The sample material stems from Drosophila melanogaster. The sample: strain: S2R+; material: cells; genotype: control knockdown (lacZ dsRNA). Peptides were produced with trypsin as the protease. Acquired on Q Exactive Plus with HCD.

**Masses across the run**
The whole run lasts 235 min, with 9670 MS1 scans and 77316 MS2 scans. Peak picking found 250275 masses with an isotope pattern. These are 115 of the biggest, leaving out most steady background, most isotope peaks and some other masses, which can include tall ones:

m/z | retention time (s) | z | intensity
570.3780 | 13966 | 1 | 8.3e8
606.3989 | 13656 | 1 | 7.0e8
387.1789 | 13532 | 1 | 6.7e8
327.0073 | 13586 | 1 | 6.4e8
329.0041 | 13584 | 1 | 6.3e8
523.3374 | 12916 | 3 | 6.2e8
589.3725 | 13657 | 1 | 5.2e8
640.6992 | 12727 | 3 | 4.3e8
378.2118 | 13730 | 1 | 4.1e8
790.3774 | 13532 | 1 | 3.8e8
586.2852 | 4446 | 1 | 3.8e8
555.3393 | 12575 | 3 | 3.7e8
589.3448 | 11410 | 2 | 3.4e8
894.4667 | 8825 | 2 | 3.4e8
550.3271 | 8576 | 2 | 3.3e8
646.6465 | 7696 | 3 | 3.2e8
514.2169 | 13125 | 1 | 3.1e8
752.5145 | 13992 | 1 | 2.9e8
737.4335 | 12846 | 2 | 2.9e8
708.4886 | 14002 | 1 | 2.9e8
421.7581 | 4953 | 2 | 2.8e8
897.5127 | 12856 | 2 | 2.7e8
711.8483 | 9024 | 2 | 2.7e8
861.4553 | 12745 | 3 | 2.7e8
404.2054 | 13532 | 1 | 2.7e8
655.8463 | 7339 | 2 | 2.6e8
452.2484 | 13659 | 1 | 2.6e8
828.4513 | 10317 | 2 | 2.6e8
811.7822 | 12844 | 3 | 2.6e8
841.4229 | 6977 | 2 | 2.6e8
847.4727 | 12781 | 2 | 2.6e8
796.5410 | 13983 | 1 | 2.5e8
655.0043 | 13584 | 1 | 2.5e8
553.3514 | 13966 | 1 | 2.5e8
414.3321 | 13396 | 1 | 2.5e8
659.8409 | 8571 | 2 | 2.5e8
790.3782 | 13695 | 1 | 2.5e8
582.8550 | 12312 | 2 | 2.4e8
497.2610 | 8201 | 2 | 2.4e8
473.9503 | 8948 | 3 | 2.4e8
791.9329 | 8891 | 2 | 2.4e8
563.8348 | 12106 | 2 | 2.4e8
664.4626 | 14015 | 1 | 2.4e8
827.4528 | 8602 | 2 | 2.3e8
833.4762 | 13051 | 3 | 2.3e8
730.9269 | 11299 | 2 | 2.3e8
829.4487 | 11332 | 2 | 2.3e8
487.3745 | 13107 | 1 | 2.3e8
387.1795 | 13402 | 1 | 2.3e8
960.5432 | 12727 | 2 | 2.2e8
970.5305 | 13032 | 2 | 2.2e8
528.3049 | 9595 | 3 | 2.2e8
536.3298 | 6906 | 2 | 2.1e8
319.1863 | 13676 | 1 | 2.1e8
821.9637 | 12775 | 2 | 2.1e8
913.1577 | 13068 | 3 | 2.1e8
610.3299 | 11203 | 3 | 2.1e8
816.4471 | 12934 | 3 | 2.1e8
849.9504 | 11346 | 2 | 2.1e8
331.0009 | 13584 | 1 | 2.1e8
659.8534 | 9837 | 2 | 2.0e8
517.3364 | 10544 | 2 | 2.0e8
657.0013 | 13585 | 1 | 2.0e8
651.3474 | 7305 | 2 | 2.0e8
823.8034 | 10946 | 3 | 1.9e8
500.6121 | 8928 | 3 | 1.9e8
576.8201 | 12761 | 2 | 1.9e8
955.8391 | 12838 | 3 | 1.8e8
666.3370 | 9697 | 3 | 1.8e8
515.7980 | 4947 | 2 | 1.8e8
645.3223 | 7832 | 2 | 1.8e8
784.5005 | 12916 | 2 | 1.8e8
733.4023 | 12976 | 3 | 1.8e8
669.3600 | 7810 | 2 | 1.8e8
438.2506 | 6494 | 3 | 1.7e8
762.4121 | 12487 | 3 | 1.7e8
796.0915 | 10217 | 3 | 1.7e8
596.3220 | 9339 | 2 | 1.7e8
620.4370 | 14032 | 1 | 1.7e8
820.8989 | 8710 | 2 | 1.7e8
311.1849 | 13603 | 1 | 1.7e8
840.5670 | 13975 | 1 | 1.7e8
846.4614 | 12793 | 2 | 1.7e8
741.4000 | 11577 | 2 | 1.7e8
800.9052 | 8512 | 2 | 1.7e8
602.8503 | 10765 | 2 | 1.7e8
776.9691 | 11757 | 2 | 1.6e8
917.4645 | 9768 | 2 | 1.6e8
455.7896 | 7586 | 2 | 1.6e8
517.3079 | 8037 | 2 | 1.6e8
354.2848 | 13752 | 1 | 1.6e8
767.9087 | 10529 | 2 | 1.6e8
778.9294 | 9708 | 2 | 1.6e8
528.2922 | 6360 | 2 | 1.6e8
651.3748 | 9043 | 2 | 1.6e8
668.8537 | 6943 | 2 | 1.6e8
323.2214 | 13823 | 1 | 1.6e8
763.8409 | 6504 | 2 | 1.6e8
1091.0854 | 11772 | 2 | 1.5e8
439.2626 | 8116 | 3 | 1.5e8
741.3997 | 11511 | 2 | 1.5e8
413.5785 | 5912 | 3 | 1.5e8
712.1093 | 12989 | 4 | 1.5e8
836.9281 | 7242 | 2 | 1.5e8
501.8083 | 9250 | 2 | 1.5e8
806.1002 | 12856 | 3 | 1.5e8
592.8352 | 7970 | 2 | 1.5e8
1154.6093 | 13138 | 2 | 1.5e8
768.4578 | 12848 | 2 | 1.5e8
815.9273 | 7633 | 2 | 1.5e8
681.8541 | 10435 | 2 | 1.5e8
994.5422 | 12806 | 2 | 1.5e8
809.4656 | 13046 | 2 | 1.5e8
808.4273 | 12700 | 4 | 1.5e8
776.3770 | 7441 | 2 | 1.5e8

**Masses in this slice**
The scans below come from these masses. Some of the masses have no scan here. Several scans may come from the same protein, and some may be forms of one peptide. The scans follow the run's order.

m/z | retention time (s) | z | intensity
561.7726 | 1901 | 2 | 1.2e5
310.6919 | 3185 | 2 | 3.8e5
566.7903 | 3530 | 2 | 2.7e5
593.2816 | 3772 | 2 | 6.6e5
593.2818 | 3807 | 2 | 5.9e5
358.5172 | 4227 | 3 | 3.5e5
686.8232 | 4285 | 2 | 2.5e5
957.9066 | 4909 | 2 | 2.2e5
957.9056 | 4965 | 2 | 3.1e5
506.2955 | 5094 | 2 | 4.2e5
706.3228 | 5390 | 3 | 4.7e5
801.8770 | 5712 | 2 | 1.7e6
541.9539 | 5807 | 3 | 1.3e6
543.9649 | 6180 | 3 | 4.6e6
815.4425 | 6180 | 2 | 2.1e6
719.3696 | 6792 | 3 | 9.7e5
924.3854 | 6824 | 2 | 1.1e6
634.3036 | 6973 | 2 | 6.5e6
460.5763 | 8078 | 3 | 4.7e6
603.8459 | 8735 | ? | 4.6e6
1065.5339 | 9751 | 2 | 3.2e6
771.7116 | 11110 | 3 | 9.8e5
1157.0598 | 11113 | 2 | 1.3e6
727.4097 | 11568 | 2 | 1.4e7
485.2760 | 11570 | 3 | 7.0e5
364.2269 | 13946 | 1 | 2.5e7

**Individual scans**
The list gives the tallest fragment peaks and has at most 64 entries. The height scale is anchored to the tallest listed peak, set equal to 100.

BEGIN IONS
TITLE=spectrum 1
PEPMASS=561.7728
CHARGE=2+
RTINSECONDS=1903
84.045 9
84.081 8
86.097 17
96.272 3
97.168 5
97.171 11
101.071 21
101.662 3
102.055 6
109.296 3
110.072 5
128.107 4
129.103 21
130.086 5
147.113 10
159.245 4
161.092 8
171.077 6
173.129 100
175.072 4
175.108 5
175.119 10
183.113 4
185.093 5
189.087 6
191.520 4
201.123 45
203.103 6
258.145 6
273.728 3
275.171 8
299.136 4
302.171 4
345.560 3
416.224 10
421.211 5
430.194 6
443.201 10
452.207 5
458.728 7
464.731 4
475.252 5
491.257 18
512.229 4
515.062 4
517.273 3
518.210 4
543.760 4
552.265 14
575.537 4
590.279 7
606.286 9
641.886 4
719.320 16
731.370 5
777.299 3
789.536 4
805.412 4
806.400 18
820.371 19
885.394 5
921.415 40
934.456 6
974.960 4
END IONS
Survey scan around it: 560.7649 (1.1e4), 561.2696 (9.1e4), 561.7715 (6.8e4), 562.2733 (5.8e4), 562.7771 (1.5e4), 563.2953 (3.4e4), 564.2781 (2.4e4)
Peak labels: none made
Candidate: no confident match

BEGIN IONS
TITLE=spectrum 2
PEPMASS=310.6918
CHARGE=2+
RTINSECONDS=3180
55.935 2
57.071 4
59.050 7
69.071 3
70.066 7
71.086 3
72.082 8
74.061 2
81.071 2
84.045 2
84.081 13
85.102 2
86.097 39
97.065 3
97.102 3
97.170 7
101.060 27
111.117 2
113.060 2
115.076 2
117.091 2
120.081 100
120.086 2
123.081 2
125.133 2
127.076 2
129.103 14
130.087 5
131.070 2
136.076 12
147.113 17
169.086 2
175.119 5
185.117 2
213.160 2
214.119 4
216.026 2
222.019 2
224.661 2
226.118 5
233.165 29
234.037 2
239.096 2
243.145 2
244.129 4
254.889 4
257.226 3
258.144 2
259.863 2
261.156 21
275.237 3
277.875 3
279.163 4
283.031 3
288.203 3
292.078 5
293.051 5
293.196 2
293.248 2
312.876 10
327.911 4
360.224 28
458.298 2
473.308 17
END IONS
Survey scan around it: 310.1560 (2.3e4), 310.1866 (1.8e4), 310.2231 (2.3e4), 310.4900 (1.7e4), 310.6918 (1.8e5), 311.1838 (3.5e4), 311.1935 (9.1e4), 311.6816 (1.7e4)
Peak labels: none made
Candidate: no reliable match

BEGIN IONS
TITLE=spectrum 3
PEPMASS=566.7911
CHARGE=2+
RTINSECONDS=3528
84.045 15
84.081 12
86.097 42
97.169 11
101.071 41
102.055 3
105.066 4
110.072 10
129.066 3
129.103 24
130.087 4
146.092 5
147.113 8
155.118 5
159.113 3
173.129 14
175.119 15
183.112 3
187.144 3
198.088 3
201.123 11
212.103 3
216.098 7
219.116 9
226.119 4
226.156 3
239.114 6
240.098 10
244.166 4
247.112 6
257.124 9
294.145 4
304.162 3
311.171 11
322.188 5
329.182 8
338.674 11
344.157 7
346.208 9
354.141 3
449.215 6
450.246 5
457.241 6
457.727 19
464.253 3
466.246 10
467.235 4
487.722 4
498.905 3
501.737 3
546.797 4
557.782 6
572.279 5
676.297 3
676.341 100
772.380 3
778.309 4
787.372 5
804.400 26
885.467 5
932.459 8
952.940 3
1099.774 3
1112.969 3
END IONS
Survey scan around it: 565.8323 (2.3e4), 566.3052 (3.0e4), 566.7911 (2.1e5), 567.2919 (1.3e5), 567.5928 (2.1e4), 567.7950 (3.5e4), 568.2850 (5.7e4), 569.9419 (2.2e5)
Peak labels:
- 175.12: y1 +R
- 322.19: y2 +F
- 450.25: y3 +Q
- 676.34: y5 +PE
- 338.67: y5 2+
- 804.40: y6 +Q
- 932.46: y7 +Q
- 201.12: b2 +LS
- 329.18: b3 +Q
- 457.24: b4 +Q
- 787.37: y6-NH3
- 457.73: y7-H2O 2+
- 501.74: y8-NH3 2+
- 183.11: b2-H2O
- 311.17: b3-H2O
- 173.13: a2
- 557.78: precursor-H2O 2+
- 198.09: SQ-H2O internal
- 216.10: SQ internal
- 226.12: QP internal
- 257.12: QQ internal
- 344.16: SQQ internal
- 84.05: imm E-H2O
- 86.10: imm L/I
- 101.07: imm Q
- 102.06: imm E
Candidate: LSQQPEQFR
Probability: 0.99
Protein: SD08167p (RhoGAP15B, Q8T3K2)

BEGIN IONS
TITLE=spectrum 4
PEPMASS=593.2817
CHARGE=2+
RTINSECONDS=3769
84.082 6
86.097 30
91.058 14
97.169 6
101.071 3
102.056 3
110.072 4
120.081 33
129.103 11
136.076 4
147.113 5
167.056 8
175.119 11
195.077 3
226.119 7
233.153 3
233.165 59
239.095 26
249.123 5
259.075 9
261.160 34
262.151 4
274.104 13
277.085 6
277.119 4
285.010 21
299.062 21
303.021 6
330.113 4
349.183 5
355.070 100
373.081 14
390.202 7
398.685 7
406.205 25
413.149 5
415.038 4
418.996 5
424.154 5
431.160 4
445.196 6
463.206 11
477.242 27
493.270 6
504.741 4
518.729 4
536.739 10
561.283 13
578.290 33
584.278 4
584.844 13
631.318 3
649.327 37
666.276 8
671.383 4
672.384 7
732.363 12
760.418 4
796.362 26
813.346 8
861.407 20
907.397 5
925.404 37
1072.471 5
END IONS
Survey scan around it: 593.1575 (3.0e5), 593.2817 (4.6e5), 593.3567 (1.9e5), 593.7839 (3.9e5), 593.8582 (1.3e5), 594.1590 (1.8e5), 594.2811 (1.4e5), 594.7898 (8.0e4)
Peak labels:
- 175.12: y1 +R
- 262.15: y2 +S
- 349.18: y3 +S
- 406.21: y4 +G
- 477.24: y5 +A
- 578.29: y6 +T
- 649.33: y7 +A
- 796.36: y8 +M(ox)
- 398.69: y8 2+
- 925.40: y9 +E
- 463.21: y9 2+
- 1072.47: y10 +F
- 536.74: y10 2+
- 261.16: b2 +LF
- 390.20: b3 +E
- 631.32: y7-H2O
- 732.36: y8-CH4SO
- 861.41: y9-CH4SO
- 907.40: y9-H2O
- 504.74: y10-CH4SO 2+
- 233.17: a2
- 561.28: precursor-CH4SO 2+
- 584.28: precursor-H2O 2+
- 249.12: FE-CO internal
- 259.08: EM(ox)-H2O internal
- 277.09: EM(ox) internal
- 277.12: FE internal
- 424.15: FEM(ox) internal
- 86.10: imm L/I
- 102.06: imm E
- 120.08: imm F
Candidate: LFEM(ox)ATAGSSR
Probability: 0.99
Protein: SD08167p (RhoGAP15B, Q8T3K2)

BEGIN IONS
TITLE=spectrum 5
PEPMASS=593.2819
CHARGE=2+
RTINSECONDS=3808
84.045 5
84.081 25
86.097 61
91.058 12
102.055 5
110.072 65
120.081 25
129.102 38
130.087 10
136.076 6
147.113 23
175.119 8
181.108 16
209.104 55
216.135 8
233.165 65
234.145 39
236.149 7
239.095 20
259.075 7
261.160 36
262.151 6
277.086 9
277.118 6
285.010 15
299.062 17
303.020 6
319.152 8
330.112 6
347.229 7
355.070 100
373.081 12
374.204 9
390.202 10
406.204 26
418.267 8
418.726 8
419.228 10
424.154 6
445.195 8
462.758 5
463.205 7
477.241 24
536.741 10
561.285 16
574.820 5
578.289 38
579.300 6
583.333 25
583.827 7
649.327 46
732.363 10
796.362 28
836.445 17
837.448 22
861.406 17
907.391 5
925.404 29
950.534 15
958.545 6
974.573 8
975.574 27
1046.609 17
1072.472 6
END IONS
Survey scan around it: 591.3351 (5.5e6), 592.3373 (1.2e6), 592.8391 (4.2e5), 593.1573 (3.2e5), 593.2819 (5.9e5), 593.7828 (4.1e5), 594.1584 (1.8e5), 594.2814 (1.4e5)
Same precursor as scan 4. Recurring here: that scan's y5, y6, y7, y8, y9, y9 2+, y10 and y10 2+.
Peak labels:
- 175.12: y1 +R
- 262.15: y2 +S
- 406.20: y4 +GS
- 477.24: y5 +A
- 578.29: y6 +T
- 649.33: y7 +A
- 796.36: y8 +M(ox)
- 925.40: y9 +E
- 463.21: y9 2+
- 1072.47: y10 +F
- 536.74: y10 2+
- 261.16: b2 +LF
- 390.20: b3 +E
- 732.36: y8-CH4SO
- 861.41: y9-CH4SO
- 907.39: y9-H2O
- 233.17: a2
- 561.29: precursor-CH4SO 2+
- 424.15: FEM(ox) internal
- 84.05: imm E-H2O
- 86.10: imm L/I
- 102.06: imm E
- 120.08: imm F
Candidate: LFEM(ox)ATAGSSR
Probability: 0.99
Protein: SD08167p (RhoGAP15B, Q8T3K2)

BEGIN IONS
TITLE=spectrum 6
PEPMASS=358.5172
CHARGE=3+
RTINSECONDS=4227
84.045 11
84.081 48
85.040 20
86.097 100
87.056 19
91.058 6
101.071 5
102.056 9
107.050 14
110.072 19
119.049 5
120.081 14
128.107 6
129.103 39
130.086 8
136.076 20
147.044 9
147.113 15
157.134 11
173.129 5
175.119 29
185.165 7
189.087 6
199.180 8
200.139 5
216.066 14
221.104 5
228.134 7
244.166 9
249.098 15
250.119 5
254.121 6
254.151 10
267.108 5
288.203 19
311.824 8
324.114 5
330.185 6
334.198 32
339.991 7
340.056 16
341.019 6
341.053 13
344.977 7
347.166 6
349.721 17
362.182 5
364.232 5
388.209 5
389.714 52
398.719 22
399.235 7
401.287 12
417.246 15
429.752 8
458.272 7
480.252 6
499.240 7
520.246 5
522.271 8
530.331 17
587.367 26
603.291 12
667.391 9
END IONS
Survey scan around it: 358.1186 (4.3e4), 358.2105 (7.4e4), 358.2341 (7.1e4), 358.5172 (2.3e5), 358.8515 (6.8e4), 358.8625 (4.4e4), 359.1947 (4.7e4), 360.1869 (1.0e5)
Peak labels:
- 175.12: y1 +R
- 288.20: y2 +L
- 417.25: y3 +E
- 530.33: y4 +I
- 667.39: y5 +H
- 334.20: y5 2+
- 398.72: y6 2+ +E
- 480.25: y7 2+ +Y
- 399.24: y3-H2O
- 389.71: y6-H2O 2+
- 87.06: a1
- 250.12: a2
- 249.10: EH-H2O internal
- 267.11: EH internal
- 84.05: imm E-H2O
- 86.10: imm L/I
- 102.06: imm E
- 110.07: imm H
- 136.08: imm Y
Candidate: NYEHIELR
Probability: 0.99
Protein: SD08167p (RhoGAP15B, Q8T3K2)

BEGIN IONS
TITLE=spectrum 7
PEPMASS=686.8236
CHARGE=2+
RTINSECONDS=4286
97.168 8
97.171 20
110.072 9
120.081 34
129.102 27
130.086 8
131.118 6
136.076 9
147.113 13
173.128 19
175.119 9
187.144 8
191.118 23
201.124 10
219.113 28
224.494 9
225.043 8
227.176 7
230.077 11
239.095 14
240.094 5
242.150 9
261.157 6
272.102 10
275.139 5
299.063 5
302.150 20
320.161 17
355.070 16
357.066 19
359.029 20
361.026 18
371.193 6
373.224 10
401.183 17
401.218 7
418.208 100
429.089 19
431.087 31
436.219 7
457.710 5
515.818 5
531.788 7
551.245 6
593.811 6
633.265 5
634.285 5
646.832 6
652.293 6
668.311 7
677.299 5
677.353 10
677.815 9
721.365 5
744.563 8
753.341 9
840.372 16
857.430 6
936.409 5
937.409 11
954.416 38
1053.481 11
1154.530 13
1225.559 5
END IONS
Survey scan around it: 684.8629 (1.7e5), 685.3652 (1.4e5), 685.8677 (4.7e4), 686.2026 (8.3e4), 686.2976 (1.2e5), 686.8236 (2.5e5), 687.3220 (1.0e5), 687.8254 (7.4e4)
Peak labels: none made
Candidate: unassigned

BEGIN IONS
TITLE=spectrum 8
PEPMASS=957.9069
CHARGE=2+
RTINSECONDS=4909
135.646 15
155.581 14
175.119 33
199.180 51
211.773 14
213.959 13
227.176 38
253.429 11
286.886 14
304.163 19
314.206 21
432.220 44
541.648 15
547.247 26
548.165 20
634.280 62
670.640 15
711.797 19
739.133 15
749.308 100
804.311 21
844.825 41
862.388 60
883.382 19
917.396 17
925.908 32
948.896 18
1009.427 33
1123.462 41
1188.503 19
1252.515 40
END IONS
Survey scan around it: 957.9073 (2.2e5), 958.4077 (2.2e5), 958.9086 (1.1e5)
Peak labels:
- 175.12: y1 +R
- 304.16: y2 +E
- 432.22: y3 +Q
- 547.25: y4 +D
- 634.28: y5 +S
- 749.31: y6 +D
- 862.39: y7 +L
- 1009.43: y8 +M(ox)
- 1123.46: y9 +N
- 1252.52: y10 +E
- 844.83: y14 2+
- 227.18: b2 +LL
- 314.21: b3 +S
- 199.18: a2
- 925.91: precursor-CH4SO 2+
- 948.90: precursor-H2O 2+
Candidate: LLSDSM(ox)ENM(ox)LDSDQER
Probability: 0.99
Protein: SD08167p (RhoGAP15B, Q8T3K2)

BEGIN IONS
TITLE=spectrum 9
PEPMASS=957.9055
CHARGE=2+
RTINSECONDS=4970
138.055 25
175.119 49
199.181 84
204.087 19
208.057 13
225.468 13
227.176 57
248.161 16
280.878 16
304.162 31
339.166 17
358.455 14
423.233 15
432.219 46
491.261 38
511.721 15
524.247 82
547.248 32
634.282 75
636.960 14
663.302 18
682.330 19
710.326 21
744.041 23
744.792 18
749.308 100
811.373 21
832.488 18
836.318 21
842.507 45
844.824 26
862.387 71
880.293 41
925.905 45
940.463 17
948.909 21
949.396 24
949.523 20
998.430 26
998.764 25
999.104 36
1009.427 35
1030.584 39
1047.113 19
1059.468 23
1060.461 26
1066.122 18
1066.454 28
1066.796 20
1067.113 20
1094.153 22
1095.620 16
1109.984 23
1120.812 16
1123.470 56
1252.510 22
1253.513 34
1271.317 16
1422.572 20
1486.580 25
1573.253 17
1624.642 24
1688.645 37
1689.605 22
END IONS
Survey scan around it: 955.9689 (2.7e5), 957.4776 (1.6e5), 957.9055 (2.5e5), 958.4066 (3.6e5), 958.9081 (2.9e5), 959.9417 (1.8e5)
Same precursor as scan 8. Recurring here: that scan's y4, y5, y6, y7, y8, y9, y10 and y14 2+.
Peak labels:
- 175.12: y1 +R
- 304.16: y2 +E
- 432.22: y3 +Q
- 547.25: y4 +D
- 634.28: y5 +S
- 749.31: y6 +D
- 862.39: y7 +L
- 1009.43: y8 +M(ox)
- 1123.47: y9 +N
- 1252.51: y10 +E
- 1486.58: y12 +SM(ox)
- 1688.65: y14 +SD
- 844.82: y14 2+
- 227.18: b2 +LL
- 663.30: b6
- 1059.47: y9-CH4SO
- 1624.64: y14-CH4SO
- 836.32: y14-NH3 2+
- 199.18: a2
- 925.91: precursor-CH4SO 2+
- 948.91: precursor-H2O 2+
- 949.40: precursor-NH3 2+
- 1253.51: y10 13C
Candidate: LLSDSM(ox)ENM(ox)LDSDQER
Probability: 0.99
Protein: SD08167p (RhoGAP15B, Q8T3K2)

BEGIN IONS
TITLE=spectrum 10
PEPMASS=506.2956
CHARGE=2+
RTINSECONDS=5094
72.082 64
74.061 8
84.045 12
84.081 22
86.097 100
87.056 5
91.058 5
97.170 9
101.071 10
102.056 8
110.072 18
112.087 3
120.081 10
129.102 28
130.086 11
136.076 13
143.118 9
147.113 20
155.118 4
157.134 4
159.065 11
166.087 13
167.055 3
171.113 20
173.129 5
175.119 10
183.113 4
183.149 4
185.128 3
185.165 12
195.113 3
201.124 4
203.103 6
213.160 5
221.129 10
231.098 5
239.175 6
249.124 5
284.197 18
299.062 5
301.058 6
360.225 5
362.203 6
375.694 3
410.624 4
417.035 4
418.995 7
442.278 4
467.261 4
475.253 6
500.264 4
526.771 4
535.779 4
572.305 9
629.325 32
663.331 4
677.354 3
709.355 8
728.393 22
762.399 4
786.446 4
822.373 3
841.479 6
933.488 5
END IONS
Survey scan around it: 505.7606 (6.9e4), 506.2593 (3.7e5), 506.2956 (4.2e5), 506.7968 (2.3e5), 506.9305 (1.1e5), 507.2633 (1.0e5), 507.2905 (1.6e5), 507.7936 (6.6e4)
Peak labels: none made
Candidate: no confident match

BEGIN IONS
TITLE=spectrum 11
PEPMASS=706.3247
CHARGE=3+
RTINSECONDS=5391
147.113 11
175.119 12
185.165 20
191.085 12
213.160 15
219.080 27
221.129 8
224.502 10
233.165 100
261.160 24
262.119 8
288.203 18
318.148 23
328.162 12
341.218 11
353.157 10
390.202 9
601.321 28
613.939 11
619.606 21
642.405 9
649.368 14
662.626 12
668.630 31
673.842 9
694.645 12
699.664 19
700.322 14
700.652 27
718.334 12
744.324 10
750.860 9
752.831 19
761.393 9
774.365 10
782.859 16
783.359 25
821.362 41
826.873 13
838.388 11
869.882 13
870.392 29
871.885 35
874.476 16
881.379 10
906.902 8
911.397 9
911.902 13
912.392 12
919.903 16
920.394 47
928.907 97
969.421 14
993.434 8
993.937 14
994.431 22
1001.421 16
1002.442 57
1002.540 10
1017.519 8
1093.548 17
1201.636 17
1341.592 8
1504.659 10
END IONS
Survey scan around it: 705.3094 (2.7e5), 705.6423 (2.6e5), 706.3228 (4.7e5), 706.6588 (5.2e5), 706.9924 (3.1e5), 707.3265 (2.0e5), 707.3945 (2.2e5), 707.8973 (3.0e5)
Peak labels: none made
Candidate: unassigned

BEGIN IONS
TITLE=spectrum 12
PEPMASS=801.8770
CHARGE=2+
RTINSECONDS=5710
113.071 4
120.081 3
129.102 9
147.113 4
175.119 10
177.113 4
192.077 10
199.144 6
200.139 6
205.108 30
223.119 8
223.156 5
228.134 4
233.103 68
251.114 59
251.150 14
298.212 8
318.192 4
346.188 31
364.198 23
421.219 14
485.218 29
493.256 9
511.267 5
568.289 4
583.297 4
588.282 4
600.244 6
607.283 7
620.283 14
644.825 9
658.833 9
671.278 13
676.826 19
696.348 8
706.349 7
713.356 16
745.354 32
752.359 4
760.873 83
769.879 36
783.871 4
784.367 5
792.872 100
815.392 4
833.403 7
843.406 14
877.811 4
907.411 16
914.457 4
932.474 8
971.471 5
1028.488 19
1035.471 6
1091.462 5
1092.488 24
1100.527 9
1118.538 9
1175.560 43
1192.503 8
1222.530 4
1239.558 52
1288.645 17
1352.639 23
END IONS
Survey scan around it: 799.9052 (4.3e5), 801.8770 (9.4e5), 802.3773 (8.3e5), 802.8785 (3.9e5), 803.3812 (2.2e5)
Peak labels: none made
Candidate: no peptide assigned

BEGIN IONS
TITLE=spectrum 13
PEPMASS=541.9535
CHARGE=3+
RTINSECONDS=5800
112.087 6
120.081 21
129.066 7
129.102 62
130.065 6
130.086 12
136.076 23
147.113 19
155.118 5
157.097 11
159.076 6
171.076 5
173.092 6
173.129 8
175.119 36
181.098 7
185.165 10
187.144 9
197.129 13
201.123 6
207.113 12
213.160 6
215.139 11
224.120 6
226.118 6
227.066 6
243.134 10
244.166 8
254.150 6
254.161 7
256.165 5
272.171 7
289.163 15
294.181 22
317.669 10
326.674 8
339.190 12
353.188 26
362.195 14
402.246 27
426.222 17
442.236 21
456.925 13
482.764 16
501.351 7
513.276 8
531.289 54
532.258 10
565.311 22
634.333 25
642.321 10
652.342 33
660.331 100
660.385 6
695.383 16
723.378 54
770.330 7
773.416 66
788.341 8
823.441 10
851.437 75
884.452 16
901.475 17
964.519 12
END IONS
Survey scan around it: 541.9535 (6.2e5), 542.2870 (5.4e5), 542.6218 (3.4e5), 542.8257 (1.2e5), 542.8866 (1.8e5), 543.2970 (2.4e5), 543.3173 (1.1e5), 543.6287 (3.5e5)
Peak labels:
- 175.12: y1 +R
- 289.16: y2 +N
- 402.25: y3 +L
- 531.29: y4 +E
- 660.33: y5 +E
- 773.42: y6 +L
- 901.48: y7 +Q
- 254.16: b2 +RP
- 565.31: b5 +PVD
- 652.34: b6 +S
- 326.67: b6 2+
- 723.38: b7 +A
- 362.20: b7 2+
- 851.44: b8 +Q
- 426.22: b8 2+
- 964.52: b9 +L
- 482.76: b9 2+
- 513.28: y4-H2O
- 642.32: y5-H2O
- 884.45: y7-NH3
- 442.24: y7-H2O 2+
- 634.33: b6-H2O
- 317.67: b6-H2O 2+
- 353.19: b7-H2O 2+
- 695.38: a7
- 823.44: a8
- 159.08: SA internal
- 197.13: PV internal
- 215.14: LE-CO internal
- 243.13: LE internal
- 294.18: PPV internal
- 112.09: imm R-NH3
Candidate: RPPVDSAQLEELNR
Probability: 0.99
Protein: SD08167p (RhoGAP15B, Q8T3K2)

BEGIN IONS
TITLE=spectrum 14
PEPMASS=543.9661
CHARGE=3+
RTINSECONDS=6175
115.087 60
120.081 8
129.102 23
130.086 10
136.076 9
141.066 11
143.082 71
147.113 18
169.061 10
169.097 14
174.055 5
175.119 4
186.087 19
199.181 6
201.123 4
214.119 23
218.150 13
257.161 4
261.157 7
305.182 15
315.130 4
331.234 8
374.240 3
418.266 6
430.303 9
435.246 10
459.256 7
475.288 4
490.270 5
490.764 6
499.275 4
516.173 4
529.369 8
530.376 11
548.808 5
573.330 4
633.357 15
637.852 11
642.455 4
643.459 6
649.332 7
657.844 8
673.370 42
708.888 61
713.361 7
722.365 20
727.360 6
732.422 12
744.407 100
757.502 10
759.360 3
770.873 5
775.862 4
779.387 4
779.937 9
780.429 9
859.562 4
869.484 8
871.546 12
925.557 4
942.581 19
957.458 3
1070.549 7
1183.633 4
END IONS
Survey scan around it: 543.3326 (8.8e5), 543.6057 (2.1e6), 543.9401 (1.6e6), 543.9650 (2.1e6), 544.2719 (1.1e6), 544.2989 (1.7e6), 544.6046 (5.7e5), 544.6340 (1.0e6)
Peak labels:
- 147.11: y1 +K
- 218.15: y2 +A
- 305.18: y3 +S
- 418.27: y4 +I
- 573.33: y10 2+
- 637.85: y11 2+ +E
- 673.37: y12 2+ +A
- 708.89: y13 2+ +A
- 744.41: y14 2+ +A
- 143.08: b2 +AA
- 214.12: b3 +A
- 129.10: y1-H2O
- 130.09: y1-NH3
- 201.12: y2-NH3
- 115.09: a2
Candidate: AAAAAEREESLLISAK
Probability: 0.99
Protein: SD08167p (RhoGAP15B, Q8T3K2)

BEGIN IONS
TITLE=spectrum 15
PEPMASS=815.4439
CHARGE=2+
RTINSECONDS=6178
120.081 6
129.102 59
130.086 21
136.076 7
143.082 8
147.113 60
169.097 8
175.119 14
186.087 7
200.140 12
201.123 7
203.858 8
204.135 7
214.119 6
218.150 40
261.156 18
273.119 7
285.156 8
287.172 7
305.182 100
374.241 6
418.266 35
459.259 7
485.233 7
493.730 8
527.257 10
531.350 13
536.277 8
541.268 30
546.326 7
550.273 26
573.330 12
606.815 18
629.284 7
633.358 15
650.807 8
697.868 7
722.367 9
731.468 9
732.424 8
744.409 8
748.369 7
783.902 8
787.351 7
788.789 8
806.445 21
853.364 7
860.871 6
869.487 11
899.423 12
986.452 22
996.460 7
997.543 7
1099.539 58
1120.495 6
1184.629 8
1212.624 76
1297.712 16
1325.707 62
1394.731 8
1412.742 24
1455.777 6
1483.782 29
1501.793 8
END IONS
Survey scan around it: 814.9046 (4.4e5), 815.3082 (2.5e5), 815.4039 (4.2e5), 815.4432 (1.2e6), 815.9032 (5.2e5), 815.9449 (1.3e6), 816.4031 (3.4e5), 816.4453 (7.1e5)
Same neutral mass as scan 14, in a different charge state and at about the same time. Shared peaks include scan 14's b2, b3, y1, y2, y3, y4, y10 2+ and y14 2+.
Peak labels:
- 147.11: y1 +K
- 218.15: y2 +A
- 305.18: y3 +S
- 418.27: y4 +I
- 531.35: y5 +L
- 731.47: y7 +SL
- 573.33: y10 2+ +REE
- 744.41: y14 2+
- 143.08: b2 +AA
- 214.12: b3 +A
- 285.16: b4 +A
- 485.23: b6 +AE
- 899.42: b9 +REE
- 986.45: b10 +S
- 493.73: b10 2+
- 1099.54: b11 +L
- 550.27: b11 2+
- 1212.62: b12 +L
- 606.82: b12 2+
- 1325.71: b13 +I
- 1412.74: b14 +S
- 1483.78: b15 +A
- 129.10: y1-H2O
- 130.09: y1-NH3
- 200.14: y2-H2O
- 201.12: y2-NH3
- 287.17: y3-H2O
- 541.27: b11-H2O 2+
- 1394.73: b14-H2O
- 697.87: b14-H2O 2+
- 1184.63: a12
- 1297.71: a13
- 1455.78: a15
- 806.45: precursor-H2O 2+
Candidate: AAAAAEREESLLISAK
Probability: 0.99
Protein: SD08167p (RhoGAP15B, Q8T3K2)

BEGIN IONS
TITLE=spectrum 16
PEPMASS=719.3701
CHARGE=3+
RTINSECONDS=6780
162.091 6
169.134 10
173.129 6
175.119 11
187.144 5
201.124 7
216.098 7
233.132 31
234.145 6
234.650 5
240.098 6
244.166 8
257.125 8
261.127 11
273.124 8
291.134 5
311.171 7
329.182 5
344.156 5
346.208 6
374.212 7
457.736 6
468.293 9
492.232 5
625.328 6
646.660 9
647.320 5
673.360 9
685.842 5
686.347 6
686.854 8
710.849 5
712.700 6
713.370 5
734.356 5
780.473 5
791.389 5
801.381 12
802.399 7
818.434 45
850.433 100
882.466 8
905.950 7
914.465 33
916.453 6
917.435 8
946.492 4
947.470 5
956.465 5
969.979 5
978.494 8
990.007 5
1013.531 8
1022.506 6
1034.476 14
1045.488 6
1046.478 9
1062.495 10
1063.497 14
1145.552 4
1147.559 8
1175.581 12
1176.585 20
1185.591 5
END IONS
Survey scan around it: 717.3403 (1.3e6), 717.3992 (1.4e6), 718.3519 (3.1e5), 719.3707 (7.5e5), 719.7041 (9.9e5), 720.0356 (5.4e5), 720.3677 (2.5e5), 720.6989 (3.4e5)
Compared with scan 3, this peptide measures about 1023.52 Da heavier. The peaks in common include scan 3's b2, b3 and y1. Moved by the same mass, divided by the ion's charge: scan 3's y5 2+ to 850.43 (y14 2+ here).
Peak labels:
- 175.12: y1 +R
- 468.29: y4 +PPV
- 234.65: y4 2+
- 780.47: y7 +ALQ
- 673.36: y11 2+
- 850.43: y14 2+ +PEQ
- 914.47: y15 2+ +Q
- 978.49: y16 2+ +Q
- 201.12: b2 +LS
- 329.18: b3 +Q
- 818.43: y14-CH4SO 2+
- 882.47: y15-CH4SO 2+
- 905.95: y15-NH3 2+
- 946.49: y16-CH4SO 2+
- 969.98: y16-NH3 2+
- 311.17: b3-H2O
- 173.13: a2
- 713.37: precursor-H2O 3+
- 344.16: SQQ internal
Candidate: LSQQPEQFRM(ox)DALQPPVR
Probability: 0.90
Protein: SD08167p (RhoGAP15B, Q8T3K2)
Likely co-fragmented peptide: M(ox)AKPEEVLVVENENGEVVR [z=3] - b7 801.38, y8 916.45, b9 1013.53, y9 1045.49

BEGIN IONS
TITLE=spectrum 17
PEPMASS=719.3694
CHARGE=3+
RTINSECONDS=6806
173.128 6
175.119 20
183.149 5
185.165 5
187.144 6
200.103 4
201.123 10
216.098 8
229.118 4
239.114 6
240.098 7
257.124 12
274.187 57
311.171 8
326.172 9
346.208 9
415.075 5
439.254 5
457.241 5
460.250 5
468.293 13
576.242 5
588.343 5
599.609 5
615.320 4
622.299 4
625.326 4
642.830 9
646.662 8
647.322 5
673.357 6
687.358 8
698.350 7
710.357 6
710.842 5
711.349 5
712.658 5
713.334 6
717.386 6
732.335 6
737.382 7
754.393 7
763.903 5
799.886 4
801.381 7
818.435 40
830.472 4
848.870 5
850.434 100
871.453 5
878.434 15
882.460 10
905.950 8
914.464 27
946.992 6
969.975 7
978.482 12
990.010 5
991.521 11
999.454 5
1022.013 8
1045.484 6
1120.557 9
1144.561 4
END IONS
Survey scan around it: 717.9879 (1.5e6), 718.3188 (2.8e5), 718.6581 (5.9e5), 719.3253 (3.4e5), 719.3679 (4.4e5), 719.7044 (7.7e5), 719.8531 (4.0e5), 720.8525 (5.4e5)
The same precursor as scan 16 and at about the same time. Shared peaks include that scan's b2, y1, y4, y11 2+, y14 2+ and y15 2+.
Peak labels:
- 175.12: y1 +R
- 274.19: y2 +V
- 468.29: y4 +PP
- 673.36: y11 2+
- 737.38: y12 2+ +Q
- 850.43: y14 2+ +PE
- 914.46: y15 2+ +Q
- 1022.01: y17 2+ +SQ
- 201.12: b2 +LS
- 457.24: b4 +QQ
- 818.44: y14-CH4SO 2+
- 882.46: y15-CH4SO 2+
- 905.95: y15-NH3 2+
- 969.98: y16-NH3 2+
- 990.01: y17-CH4SO 2+
- 311.17: b3-H2O
- 622.30: b10-H2O 2+
- 173.13: a2
- 216.10: SQ internal
- 257.12: QQ internal
Candidate: LSQQPEQFRM(ox)DALQPPVR
Probability: 0.99
Protein: SD08167p (RhoGAP15B, Q8T3K2)

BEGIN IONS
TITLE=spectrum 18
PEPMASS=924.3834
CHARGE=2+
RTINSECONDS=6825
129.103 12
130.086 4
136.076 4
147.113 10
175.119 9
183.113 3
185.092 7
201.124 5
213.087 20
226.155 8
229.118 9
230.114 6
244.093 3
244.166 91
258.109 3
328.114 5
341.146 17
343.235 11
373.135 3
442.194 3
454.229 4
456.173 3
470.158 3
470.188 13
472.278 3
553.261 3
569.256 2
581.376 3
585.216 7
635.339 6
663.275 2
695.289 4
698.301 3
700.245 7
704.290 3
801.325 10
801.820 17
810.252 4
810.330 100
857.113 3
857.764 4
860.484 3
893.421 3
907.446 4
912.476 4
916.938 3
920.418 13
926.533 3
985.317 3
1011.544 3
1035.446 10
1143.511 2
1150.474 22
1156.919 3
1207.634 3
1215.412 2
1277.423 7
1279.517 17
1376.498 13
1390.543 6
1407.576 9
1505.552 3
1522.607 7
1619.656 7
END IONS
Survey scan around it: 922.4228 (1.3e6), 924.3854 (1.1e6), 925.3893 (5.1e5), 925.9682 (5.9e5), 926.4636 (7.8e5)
Peak labels:
- 147.11: y1 +K
- 244.17: y2 +P
- 343.24: y3 +V
- 472.28: y4 +E
- 635.34: y5 +Y
- 920.42: y7 +GC(nem)
- 1035.45: y8 +D
- 1150.47: y9 +D
- 1279.52: y10 +E
- 1407.58: y11 +Q
- 704.29: y11 2+
- 1522.61: y12 +D
- 1619.66: y13 +P
- 810.33: y13 2+
- 229.12: b2 +LD
- 569.26: b5 +PDQ
- 698.30: b6 +E
- 1376.50: b11
- 1505.55: b12 +E
- 129.10: y1-H2O
- 130.09: y1-NH3
- 226.16: y2-H2O
- 1390.54: y11-NH3
- 695.29: y11-H2O 2+
- 801.33: y13-H2O 2+
- 801.82: y13-NH3 2+
- 201.12: a2
- 185.09: DP-CO internal
- 213.09: DP internal
- 230.11: QE-CO internal
- 244.09: DQ internal
- 258.11: QE internal
- 328.11: DPD internal
- 341.15: PDQ internal
- 373.14: DQE internal
- 456.17: DPDQ internal
- 470.19: PDQE internal
- 585.22: PDQED internal
- 700.25: PDQEDD internal
- 136.08: imm Y
Candidate: LDPDQEDDGC(nem)YEVPK
Probability: 0.99
Protein: SD08167p (RhoGAP15B, Q8T3K2)

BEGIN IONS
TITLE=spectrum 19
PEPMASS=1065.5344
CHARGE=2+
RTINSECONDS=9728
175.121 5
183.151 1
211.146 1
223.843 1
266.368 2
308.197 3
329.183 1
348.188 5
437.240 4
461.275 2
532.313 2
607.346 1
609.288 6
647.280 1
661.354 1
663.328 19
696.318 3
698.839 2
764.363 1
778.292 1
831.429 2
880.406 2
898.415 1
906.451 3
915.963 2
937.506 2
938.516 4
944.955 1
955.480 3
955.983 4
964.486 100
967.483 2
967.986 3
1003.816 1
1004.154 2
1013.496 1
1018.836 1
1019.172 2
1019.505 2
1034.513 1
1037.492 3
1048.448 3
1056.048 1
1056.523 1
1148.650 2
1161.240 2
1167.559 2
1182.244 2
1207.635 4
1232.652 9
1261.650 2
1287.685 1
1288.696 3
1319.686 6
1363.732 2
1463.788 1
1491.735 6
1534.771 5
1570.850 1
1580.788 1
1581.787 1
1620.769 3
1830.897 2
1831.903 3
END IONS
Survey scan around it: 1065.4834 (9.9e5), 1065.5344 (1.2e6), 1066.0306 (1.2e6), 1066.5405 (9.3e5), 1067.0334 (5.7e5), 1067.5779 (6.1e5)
Peak labels:
- 348.19: y4
- 461.28: y5 +I
- 532.31: y6 +A
- 661.35: y7 +E
- 937.51: y9 +YL
- 1232.65: y12 +PPT
- 1319.69: y13 +S
- 1491.74: y15 +GD
- 1620.77: y16 +E
- 1830.90: y18 +PI
- 915.96: y18 2+
- 964.49: y19 2+ +P
- 898.42: b9
- 955.48: y19-H2O 2+
- 955.98: y19-NH3 2+
- 880.41: b9-H2O
- 1056.52: precursor-H2O 2+
- 183.15: PI-CO internal
- 211.15: PI internal
- 308.20: PPI internal
- 437.24: PPIE internal
- 609.29: PPIEGD internal
- 1831.90: y18 13C
Candidate: TTPPIEGDSPPTYLEAIGGSK
Probability: 0.99
Protein: SD08167p (RhoGAP15B, Q8T3K2)

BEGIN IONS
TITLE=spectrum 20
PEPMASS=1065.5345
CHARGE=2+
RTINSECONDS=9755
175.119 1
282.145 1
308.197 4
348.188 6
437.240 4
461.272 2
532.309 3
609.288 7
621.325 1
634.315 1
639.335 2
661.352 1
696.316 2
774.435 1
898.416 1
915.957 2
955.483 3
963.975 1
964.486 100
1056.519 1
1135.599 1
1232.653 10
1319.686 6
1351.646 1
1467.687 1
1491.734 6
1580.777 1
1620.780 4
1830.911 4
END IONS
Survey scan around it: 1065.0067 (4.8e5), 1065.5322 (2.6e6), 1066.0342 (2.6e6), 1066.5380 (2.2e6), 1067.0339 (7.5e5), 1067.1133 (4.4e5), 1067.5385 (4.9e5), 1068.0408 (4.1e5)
Same precursor as scan 19 and at about the same time. Recurring here: scan 19's y7, y12, y13, y15, y16, y18, y18 2+ and y19 2+.
Peak labels:
- 348.19: y4
- 461.27: y5 +I
- 532.31: y6 +A
- 661.35: y7 +E
- 774.44: y8 +L
- 1135.60: y11 +PTY
- 1232.65: y12 +P
- 1319.69: y13 +S
- 1491.73: y15 +GD
- 1620.78: y16 +E
- 1830.91: y18 +PI
- 915.96: y18 2+
- 964.49: y19 2+ +P
- 639.34: b6
- 898.42: b9 +GDS
- 955.48: y19-H2O 2+
- 282.15: b3-H2O
- 621.33: b6-H2O
- 1056.52: precursor-H2O 2+
- 308.20: PPI internal
- 437.24: PPIE internal
- 609.29: PPIEGD internal
Candidate: TTPPIEGDSPPTYLEAIGGSK
Probability: 0.99
Protein: SD08167p (RhoGAP15B, Q8T3K2)

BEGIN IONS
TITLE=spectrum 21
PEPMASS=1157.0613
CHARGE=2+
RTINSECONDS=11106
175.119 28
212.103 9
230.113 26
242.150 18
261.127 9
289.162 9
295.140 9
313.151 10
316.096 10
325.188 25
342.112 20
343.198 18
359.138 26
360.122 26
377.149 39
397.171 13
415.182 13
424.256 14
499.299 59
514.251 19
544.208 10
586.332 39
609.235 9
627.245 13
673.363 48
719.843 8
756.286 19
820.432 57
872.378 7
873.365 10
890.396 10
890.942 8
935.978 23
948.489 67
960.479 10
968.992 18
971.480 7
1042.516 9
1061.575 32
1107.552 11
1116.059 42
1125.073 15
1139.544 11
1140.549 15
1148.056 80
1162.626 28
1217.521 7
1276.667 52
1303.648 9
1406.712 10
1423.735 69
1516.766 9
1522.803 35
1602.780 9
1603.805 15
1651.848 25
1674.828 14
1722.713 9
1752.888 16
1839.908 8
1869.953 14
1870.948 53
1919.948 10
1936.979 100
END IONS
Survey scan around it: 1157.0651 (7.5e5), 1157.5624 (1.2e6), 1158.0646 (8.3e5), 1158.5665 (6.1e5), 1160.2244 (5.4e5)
Peak labels:
- 175.12: y1 +R
- 289.16: y2 +N
- 499.30: y4 +PL
- 586.33: y5 +S
- 673.36: y6 +S
- 820.43: y7 +F
- 948.49: y8 +Q
- 1061.58: y9 +I
- 1162.63: y10 +T
- 1276.67: y11 +N
- 1423.74: y12 +F
- 1522.80: y13 +V
- 1651.85: y14 +E
- 1752.89: y15 +T
- 1936.98: y17 +PS
- 968.99: y17 2+
- 1042.52: y18 2+ +M(ox)
- 230.11: b2 +QT
- 377.15: b3 +M(ox)
- 890.40: b8
- 1406.71: y12-NH3
- 1919.95: y17-NH3
- 960.48: y17-NH3 2+
- 212.10: b2-H2O
- 313.15: b3-CH4SO
- 359.14: b3-H2O
- 360.12: b3-NH3
- 544.21: b5-NH3
- 872.38: b8-H2O
- 873.37: b8-NH3
- 1148.06: precursor-H2O 2+
- 242.15: IQ internal
- 325.19: PLN internal
- 343.20: TIQ internal
- 415.18: PSTE internal
- 514.25: PSTEV internal
Candidate: QTM(ox)PSTEVFNTIQFSSPLNR
Probability: 0.99
Protein: SD08167p (RhoGAP15B, Q8T3K2)

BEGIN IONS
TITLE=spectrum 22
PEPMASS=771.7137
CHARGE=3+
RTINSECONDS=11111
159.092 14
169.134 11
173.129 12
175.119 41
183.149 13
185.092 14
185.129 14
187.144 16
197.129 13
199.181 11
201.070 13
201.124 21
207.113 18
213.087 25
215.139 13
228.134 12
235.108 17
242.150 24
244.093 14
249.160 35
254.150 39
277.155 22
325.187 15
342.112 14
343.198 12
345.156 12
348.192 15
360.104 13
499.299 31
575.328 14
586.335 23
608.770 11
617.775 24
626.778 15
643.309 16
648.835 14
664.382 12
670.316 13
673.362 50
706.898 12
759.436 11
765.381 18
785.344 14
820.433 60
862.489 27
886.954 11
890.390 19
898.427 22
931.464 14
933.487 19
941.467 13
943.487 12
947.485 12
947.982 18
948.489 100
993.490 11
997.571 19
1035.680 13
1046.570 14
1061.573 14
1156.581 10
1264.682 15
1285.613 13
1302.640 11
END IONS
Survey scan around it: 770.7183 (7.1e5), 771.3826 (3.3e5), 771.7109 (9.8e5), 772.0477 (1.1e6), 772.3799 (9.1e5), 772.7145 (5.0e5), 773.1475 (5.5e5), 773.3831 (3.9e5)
The same neutral mass as scan 21, in a different charge state and at about the same time. Shared peaks include scan 21's b8, y1, y4, y5, y6, y7, y8 and y9.
Peak labels:
- 175.12: y1 +R
- 499.30: y4 +PLN
- 586.34: y5 +S
- 673.36: y6 +S
- 820.43: y7 +F
- 948.49: y8 +Q
- 1061.57: y9 +I
- 890.39: b8
- 931.46: y8-NH3
- 213.09: b2-NH3
- 325.19: PLN internal
- 343.20: TIQ internal
Candidate: QTM(ox)PSTEVFNTIQFSSPLNR
Probability: 0.90
Protein: SD08167p (RhoGAP15B, Q8T3K2)

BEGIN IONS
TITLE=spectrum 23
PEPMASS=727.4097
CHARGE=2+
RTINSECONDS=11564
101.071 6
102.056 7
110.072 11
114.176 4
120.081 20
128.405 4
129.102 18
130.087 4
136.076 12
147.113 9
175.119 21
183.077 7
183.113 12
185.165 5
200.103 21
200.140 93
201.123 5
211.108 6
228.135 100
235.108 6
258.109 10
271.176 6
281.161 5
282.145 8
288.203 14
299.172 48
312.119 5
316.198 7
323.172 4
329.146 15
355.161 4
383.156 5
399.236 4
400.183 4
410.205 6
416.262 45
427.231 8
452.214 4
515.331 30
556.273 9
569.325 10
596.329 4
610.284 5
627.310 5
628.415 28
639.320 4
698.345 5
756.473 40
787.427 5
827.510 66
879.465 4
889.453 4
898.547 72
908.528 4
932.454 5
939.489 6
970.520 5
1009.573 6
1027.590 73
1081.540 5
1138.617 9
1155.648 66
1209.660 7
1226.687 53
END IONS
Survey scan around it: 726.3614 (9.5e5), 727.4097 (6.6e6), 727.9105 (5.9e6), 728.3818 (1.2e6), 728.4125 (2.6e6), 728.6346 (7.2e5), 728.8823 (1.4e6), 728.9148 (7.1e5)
Peak labels:
- 175.12: y1 +R
- 288.20: y2 +L
- 416.26: y3 +Q
- 515.33: y4 +V
- 628.42: y5 +L
- 756.47: y6 +Q
- 827.51: y7 +A
- 898.55: y8 +A
- 1027.59: y9 +E
- 1155.65: y10 +Q
- 1226.69: y11 +A
- 228.14: b2 +NL
- 299.17: b3 +A
- 427.23: b4 +Q
- 556.27: b5 +E
- 627.31: b6 +A
- 698.35: b7 +A
- 939.49: b9 +QL
- 399.24: y3-NH3
- 1009.57: y9-H2O
- 1138.62: y10-NH3
- 569.33: y10-H2O 2+
- 1209.66: y11-NH3
- 211.11: b2-NH3
- 281.16: b3-H2O
- 282.15: b3-NH3
- 410.21: b4-NH3
- 610.28: b6-NH3
- 200.14: a2
- 271.18: a3
- 200.10: AQ internal
- 258.11: QE internal
- 329.15: AQE internal
- 400.18: AQEA internal
- 101.07: imm Q
- 102.06: imm E
Candidate: NLAQEAAQLVQLR
Probability: 0.99
Protein: SD08167p (RhoGAP15B, Q8T3K2)

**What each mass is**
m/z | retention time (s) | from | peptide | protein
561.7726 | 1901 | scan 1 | unlabelled | -
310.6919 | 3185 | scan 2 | unlabelled | -
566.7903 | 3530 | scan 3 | LSQQPEQFR | RhoGAP15B
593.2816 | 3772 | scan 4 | LFEM(ox)ATAGSSR | RhoGAP15B
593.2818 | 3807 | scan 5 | LFEM(ox)ATAGSSR | RhoGAP15B
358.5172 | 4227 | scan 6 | NYEHIELR | RhoGAP15B
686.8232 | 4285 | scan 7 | unlabelled | -
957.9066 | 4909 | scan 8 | LLSDSM(ox)ENM(ox)LDSDQER | RhoGAP15B
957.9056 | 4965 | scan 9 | LLSDSM(ox)ENM(ox)LDSDQER | RhoGAP15B
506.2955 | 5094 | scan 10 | unlabelled | -
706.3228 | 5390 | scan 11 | unlabelled | -
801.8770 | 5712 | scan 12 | unlabelled | -
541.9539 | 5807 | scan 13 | RPPVDSAQLEELNR | RhoGAP15B
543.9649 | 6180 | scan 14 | AAAAAEREESLLISAK | RhoGAP15B
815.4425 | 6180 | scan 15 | AAAAAEREESLLISAK | RhoGAP15B
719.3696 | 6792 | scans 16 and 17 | LSQQPEQFRM(ox)DALQPPVR | RhoGAP15B
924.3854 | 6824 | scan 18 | LDPDQEDDGC(nem)YEVPK | RhoGAP15B
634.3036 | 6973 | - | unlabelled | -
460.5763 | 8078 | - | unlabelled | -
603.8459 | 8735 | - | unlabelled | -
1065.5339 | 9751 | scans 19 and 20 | TTPPIEGDSPPTYLEAIGGSK | RhoGAP15B
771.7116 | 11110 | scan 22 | QTM(ox)PSTEVFNTIQFSSPLNR | RhoGAP15B
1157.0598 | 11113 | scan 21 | QTM(ox)PSTEVFNTIQFSSPLNR | RhoGAP15B
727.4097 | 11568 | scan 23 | NLAQEAAQLVQLR | RhoGAP15B
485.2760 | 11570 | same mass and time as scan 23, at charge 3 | NLAQEAAQLVQLR | RhoGAP15B
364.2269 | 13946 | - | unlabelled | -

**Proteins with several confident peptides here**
- Scans 3, 4, 5, 6, 8, 9, 13, 14, 15, 16, 17, 18, 19, 20, 21, 22 and 23: 11 peptides of SD08167p (RhoGAP15B, Q8T3K2). These scans cover residues 7-26, 48-62, 88-100, 128-145, 151-188, 242-252, 368-383 and 432-452 of its 1226 residues.